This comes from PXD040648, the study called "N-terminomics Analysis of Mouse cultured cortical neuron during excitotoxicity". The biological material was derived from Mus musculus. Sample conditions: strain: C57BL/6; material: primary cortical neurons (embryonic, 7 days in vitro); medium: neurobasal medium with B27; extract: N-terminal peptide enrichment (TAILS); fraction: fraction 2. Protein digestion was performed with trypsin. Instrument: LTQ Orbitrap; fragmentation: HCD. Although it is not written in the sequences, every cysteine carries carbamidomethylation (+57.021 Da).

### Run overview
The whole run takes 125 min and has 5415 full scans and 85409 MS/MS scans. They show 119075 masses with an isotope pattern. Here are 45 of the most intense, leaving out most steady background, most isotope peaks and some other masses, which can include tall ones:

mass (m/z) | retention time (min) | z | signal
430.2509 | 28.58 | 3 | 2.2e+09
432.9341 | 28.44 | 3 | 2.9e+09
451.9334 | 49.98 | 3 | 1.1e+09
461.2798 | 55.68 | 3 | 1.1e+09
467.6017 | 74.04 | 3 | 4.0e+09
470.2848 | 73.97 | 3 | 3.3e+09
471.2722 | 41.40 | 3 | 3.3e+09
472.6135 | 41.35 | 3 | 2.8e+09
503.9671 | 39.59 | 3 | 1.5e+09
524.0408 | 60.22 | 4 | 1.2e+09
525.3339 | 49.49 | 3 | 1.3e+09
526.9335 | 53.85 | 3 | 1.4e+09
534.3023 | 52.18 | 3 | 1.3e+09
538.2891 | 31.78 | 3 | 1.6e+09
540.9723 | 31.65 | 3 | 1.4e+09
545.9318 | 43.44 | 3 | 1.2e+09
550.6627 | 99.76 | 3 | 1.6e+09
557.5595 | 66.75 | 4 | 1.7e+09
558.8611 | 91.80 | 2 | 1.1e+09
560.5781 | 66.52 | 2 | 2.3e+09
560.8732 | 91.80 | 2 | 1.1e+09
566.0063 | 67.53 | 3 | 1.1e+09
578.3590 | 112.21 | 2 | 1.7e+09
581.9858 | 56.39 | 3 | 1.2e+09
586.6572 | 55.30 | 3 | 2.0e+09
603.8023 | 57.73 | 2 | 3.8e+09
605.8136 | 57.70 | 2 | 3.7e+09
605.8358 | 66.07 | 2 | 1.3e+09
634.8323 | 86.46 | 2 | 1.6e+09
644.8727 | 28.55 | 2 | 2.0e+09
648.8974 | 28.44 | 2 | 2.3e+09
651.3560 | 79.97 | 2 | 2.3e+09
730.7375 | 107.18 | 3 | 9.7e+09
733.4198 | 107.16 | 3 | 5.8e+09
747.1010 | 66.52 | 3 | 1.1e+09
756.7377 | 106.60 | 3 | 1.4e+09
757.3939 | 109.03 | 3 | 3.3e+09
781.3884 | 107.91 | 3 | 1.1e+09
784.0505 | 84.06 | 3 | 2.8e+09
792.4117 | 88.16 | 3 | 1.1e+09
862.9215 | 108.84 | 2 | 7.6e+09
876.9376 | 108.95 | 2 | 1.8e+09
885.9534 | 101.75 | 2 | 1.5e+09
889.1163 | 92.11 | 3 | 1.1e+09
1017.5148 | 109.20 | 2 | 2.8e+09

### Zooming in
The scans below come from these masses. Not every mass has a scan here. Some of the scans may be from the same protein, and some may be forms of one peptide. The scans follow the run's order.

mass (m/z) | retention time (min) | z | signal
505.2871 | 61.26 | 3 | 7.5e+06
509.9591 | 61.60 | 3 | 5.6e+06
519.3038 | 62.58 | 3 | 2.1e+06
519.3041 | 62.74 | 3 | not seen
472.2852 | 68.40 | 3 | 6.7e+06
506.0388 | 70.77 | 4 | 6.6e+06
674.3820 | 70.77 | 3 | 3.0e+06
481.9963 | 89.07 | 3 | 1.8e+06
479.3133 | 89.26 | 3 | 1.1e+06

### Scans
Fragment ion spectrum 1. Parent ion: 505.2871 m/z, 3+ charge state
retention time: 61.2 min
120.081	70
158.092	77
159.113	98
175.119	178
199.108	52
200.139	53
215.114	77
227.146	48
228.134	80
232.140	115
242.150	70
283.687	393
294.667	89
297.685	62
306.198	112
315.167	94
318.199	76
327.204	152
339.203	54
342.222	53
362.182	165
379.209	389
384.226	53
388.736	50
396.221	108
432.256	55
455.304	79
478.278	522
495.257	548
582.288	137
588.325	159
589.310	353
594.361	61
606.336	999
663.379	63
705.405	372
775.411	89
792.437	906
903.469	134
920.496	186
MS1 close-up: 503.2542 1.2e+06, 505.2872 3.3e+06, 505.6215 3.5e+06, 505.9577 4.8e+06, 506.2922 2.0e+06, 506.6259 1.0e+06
Sequences that fit: {"PSK[Methyl]GPLQSVQVFGR": "65%", "other": "35%"}
Source protein: Small ribosomal subunit protein uS9 (Rps16, P14131), if the peptide is right
Identified fragments:
175.119 y1 +R
232.140 y2 +G
379.209 y3 +F
478.278 y4 +V
606.336 y5 +Q
705.405 y6 +V
792.437 y7 +S
920.496 y8 +Q
327.204 b3 +PSK[Methyl]
384.226 b4 +G
594.361 b6 +PL
297.685 b6++
158.092 y1-NH3
215.114 y2-NH3
362.182 y3-NH3
589.310 y5-NH3
775.411 y7-NH3
903.469 y8-NH3
396.221 b8-H2O++
200.139 int(K[Methyl]G)
228.134 int(VQ)
242.150 int(LQ)
315.167 int(QSV)
339.203 int(PLQ)
120.081 imm(F)

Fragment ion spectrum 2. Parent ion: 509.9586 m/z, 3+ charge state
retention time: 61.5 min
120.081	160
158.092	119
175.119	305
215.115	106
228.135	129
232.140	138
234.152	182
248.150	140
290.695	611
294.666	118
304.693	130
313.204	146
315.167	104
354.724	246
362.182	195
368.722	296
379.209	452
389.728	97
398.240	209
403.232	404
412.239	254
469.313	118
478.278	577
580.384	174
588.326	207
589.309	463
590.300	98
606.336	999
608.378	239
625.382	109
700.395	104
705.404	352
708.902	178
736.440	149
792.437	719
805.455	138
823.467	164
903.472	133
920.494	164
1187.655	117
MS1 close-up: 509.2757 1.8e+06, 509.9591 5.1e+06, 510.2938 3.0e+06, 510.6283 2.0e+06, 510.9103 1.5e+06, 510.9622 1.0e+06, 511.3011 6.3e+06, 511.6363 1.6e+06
Sequences that fit: {"PSK[Dimethyl]GPLQSVQVFGR": "85%", "other": "15%"}
Source protein: Small ribosomal subunit protein uS9 (Rps16, P14131)
Identified fragments:
175.119 y1 +R
232.140 y2 +G
379.209 y3 +F
478.278 y4 +V
606.336 y5 +Q
705.404 y6 +V
792.437 y7 +S
920.494 y8 +Q
1187.655 y11 +GPL
398.240 b4
248.150 b5++ +P
608.378 b6 +L
304.693 b6++
736.440 b7 +Q
368.722 b7++
823.467 b8 +S
412.239 b8++
158.092 y1-NH3
215.115 y2-NH3
362.182 y3-NH3
589.309 y5-NH3
903.472 y8-NH3
805.455 b8-H2O
403.232 b8-H2O++
580.384 a6
228.135 int(VQ)
315.167 int(QSV)
120.081 imm(F)

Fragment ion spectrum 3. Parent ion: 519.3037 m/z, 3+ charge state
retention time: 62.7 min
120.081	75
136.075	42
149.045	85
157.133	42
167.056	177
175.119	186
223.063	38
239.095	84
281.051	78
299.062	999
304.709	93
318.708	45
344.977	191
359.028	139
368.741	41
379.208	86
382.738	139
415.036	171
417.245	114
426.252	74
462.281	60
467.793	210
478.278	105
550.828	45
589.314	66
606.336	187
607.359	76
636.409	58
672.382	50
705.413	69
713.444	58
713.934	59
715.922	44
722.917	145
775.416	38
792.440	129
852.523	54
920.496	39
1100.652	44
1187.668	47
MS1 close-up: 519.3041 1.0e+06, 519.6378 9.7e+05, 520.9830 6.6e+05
Against scan 2, the neutral mass is about 28.04 Da heavier. Shared peaks include scan 2's y1, y3, y4, y5, y6, y7, y8 and y11. Moved by the same mass, divided by the ion's charge: that scan's b6 to 636.409, b6++ to 318.708, b7++ to 382.738, b8++ to 426.252.
Sequences that fit: {"[Dimethyl]-PSK[Dimethyl]GPLQSVQVFGR": "90%"}
Source protein: Small ribosomal subunit protein uS9 (Rps16, P14131)
Identified fragments:
175.119 y1 +R
379.208 y3 +FG
478.278 y4 +V
606.336 y5 +Q
705.413 y6 +V
792.440 y7 +S
920.496 y8 +Q
1187.668 y11 +GPL
636.409 b6
318.708 b6++
382.738 b7++ +Q
426.252 b8++ +S
589.314 y5-NH3
775.416 y7-NH3
417.245 b8-H2O++
120.081 imm(F)

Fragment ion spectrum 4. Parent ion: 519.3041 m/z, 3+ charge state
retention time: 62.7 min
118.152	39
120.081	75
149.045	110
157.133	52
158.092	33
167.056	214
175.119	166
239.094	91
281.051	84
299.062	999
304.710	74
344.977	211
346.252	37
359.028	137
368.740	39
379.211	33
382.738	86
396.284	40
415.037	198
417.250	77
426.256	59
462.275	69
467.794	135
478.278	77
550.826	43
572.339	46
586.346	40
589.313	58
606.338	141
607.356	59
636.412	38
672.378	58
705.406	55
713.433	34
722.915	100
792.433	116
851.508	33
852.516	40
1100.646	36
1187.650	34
The same precursor as scan 3 and at about the same time. The peaks in common include scan 3's b8++, y1, y3, y4, y5, y6, y7 and y11.
Sequences that fit: {"[Dimethyl]-PSK[Dimethyl]GPLQSVQVFGR": "90%"}
Source protein: Small ribosomal subunit protein uS9 (Rps16, P14131)
Identified fragments:
175.119 y1 +R
379.211 y3 +FG
478.278 y4 +V
606.338 y5 +Q
705.406 y6 +V
792.433 y7 +S
1187.650 y11
636.412 b6
382.738 b7++ +Q
851.508 b8 +S
426.256 b8++
158.092 y1-NH3
589.313 y5-NH3
417.250 b8-H2O++
120.081 imm(F)

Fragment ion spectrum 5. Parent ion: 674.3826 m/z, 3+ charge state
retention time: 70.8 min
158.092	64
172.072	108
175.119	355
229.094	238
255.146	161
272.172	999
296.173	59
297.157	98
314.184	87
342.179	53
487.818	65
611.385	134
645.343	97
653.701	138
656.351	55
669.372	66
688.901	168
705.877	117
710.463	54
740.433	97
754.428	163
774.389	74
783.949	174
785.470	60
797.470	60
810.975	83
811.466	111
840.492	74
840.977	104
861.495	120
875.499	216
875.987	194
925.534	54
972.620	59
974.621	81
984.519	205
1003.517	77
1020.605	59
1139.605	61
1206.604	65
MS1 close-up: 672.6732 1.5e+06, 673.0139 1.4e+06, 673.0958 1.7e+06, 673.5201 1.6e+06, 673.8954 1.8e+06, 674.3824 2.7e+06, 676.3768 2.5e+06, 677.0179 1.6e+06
Sequences that fit: {"GNGLIK[Dimethyl]VNGRPLEMIEPR": "90%"}
Source protein: Small ribosomal subunit protein uS9 (Rps16, P14131)
Identified fragments:
175.119 y1 +R
272.172 y2 +P
645.343 y5 +MIE
774.389 y6 +E
984.519 y8 +PL
656.351 y11++ +NGR
705.877 y12++ +V
783.949 y13++ +K[Dimethyl]
840.492 y14++ +I
925.534 y16++ +GL
172.072 b2 +GN
229.094 b3 +G
342.179 b4 +L
611.385 b6 +IK[Dimethyl]
710.463 b7 +V
688.901 b13++
754.428 b14++ +M
810.975 b15++ +I
875.499 b16++ +E
158.092 y1-NH3
255.146 y2-NH3
1020.605 b10-NH3
314.184 a4

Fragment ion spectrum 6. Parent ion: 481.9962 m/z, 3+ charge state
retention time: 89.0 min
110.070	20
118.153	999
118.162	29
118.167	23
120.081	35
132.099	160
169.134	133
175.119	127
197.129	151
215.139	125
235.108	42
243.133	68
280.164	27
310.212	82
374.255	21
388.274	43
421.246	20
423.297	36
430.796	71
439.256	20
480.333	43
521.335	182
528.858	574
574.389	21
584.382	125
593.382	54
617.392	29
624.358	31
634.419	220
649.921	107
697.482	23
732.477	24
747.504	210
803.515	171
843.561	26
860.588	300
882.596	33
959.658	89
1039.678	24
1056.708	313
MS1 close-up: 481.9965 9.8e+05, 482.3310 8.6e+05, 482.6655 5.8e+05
Sequences that fit: {"[Dimethyl:2H(4)]-LLEPVLLLGK[Dimethyl:2H(4)]ER": "90%"}
Source protein: Small ribosomal subunit protein uS9 (Rps16, P14131)
Identified fragments:
175.119 y1 +R
521.335 y4 +GK[Dimethyl:2H(4)]E
634.419 y5 +L
747.504 y6 +L
374.255 y6++
860.588 y7 +L
430.796 y7++
959.658 y8 +V
480.333 y8++
1056.708 y9 +P
528.858 y9++
593.382 y10++ +E
649.921 y11++ +L
388.274 b3 +[Dimethyl:2H(4)]-LLE
697.482 b6 +PVL
617.392 y5-NH3
843.561 y7-NH3
1039.678 y9-NH3
118.153 a1
169.134 int(PV-CO)
197.129 int(PV)
215.139 int(LE-CO)
243.133 int(LE)
310.212 int(PVL)
423.297 int(PVLL)
439.256 int(LEPV)

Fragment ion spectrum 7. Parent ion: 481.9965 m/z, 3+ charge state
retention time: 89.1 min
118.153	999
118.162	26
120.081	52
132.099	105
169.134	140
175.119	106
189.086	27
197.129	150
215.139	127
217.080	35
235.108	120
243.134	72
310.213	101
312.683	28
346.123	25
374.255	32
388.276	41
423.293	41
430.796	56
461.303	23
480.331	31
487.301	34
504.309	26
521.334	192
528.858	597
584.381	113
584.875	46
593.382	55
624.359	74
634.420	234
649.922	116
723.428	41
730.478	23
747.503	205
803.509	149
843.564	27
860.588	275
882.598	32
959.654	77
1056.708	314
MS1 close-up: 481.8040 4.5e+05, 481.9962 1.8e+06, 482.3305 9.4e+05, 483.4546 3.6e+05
Same precursor as scan 6 and at about the same time. Recurring here: scan 6's y7, y7++, y8, y8++, y9, y9++, y10++ and y11++.
Sequences that fit: {"[Dimethyl:2H(4)]-LLEPVLLLGK[Dimethyl:2H(4)]ER": "90%"}
Source protein: Small ribosomal subunit protein uS9 (Rps16, P14131)
Identified fragments:
175.119 y1 +R
521.334 y4 +GK[Dimethyl:2H(4)]E
634.420 y5 +L
747.503 y6 +L
374.255 y6++
860.588 y7 +L
430.796 y7++
959.654 y8 +V
480.331 y8++
1056.708 y9 +P
528.858 y9++
593.382 y10++ +E
649.922 y11++ +L
388.276 b3 +[Dimethyl:2H(4)]-LLE
504.309 y4-NH3
730.478 y6-NH3
843.564 y7-NH3
118.153 a1
169.134 int(PV-CO)
197.129 int(PV)
215.139 int(LE-CO)
243.134 int(LE)
310.213 int(PVL)

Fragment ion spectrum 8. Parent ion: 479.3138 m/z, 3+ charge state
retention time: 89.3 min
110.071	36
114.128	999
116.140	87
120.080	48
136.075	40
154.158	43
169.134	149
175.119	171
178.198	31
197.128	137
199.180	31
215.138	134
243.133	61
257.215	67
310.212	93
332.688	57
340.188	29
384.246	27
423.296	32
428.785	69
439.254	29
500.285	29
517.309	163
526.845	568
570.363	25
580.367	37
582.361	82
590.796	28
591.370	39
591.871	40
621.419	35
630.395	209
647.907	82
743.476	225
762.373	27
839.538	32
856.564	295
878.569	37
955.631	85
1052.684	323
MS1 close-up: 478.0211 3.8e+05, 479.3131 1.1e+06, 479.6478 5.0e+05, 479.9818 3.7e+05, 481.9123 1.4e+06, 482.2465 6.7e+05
Sequences that fit: {"[Dimethyl]-LLEPVLLLGK[Dimethyl]ER": "90%"}
Source protein: Small ribosomal subunit protein uS9 (Rps16, P14131)
Identified fragments:
175.119 y1 +R
517.309 y4 +GK[Dimethyl]E
630.395 y5 +L
743.476 y6 +L
856.564 y7 +L
428.785 y7++
955.631 y8 +V
1052.684 y9 +P
526.845 y9++
591.370 y10++ +E
647.907 y11++ +L
384.246 b3 +[Dimethyl]-LLE
580.367 b5 +PV
500.285 y4-NH3
839.538 y7-NH3
582.361 y10-H2O++
114.128 a1
169.134 int(PV-CO)
197.128 int(PV)
215.138 int(LE-CO)
243.133 int(LE)
310.212 int(PVL)
340.188 int(LEP)
423.296 int(PVLL)
439.254 int(LEPV)
591.871 y10++ iso1

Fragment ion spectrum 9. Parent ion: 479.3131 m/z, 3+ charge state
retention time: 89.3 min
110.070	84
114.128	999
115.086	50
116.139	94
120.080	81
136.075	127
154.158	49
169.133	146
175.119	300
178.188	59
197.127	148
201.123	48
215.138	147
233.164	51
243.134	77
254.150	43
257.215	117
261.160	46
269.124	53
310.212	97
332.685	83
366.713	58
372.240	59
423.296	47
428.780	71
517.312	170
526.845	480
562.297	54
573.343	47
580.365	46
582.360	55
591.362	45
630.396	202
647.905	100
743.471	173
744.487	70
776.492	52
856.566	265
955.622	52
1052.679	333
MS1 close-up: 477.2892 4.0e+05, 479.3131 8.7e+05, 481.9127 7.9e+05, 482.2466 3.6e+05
The same precursor as scan 8 and at about the same time. Shared peaks include that scan's y6, y7, y7++, y8, y9, y9++, y10++ and y11++.
Sequences that fit: {"[Dimethyl]-LLEPVLLLGK[Dimethyl]ER": "90%"}
Source protein: Small ribosomal subunit protein uS9 (Rps16, P14131)
Identified fragments:
175.119 y1 +R
517.312 y4 +GK[Dimethyl]E
630.396 y5 +L
743.471 y6 +L
372.240 y6++
856.566 y7 +L
428.780 y7++
955.622 y8 +V
1052.679 y9 +P
526.845 y9++
591.362 y10++ +E
647.905 y11++ +L
580.365 b5
582.360 y10-H2O++
114.128 a1
169.133 int(PV-CO)
197.127 int(PV)
215.138 int(LE-CO)
243.134 int(LE)
310.212 int(PVL)
423.296 int(PVLL)

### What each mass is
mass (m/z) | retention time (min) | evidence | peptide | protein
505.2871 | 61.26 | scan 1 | PSK[Methyl]GPLQSVQVFGR (uncertain) | Rps16, if the peptide is right
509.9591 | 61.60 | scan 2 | PSK[Dimethyl]GPLQSVQVFGR | Rps16
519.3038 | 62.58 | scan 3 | [Dimethyl]-PSK[Dimethyl]GPLQSVQVFGR | Rps16
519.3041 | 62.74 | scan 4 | [Dimethyl]-PSK[Dimethyl]GPLQSVQVFGR | Rps16
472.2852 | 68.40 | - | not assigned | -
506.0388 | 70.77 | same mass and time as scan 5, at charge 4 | GNGLIK[Dimethyl]VNGRPLEMIEPR | Rps16
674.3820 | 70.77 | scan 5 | GNGLIK[Dimethyl]VNGRPLEMIEPR | Rps16
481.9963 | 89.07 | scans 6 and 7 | [Dimethyl:2H(4)]-LLEPVLLLGK[Dimethyl:2H(4)]ER | Rps16
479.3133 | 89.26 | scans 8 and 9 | [Dimethyl]-LLEPVLLLGK[Dimethyl]ER | Rps16

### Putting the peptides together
- Scans 2, 3, 4, 5, 6, 7, 8 and 9: 3 peptides of Small ribosomal subunit protein uS9 (Rps16, P14131). These scans cover residues 2-15, 28-45 and 51-62 of its 146 residues. Scan 1 may belong here too.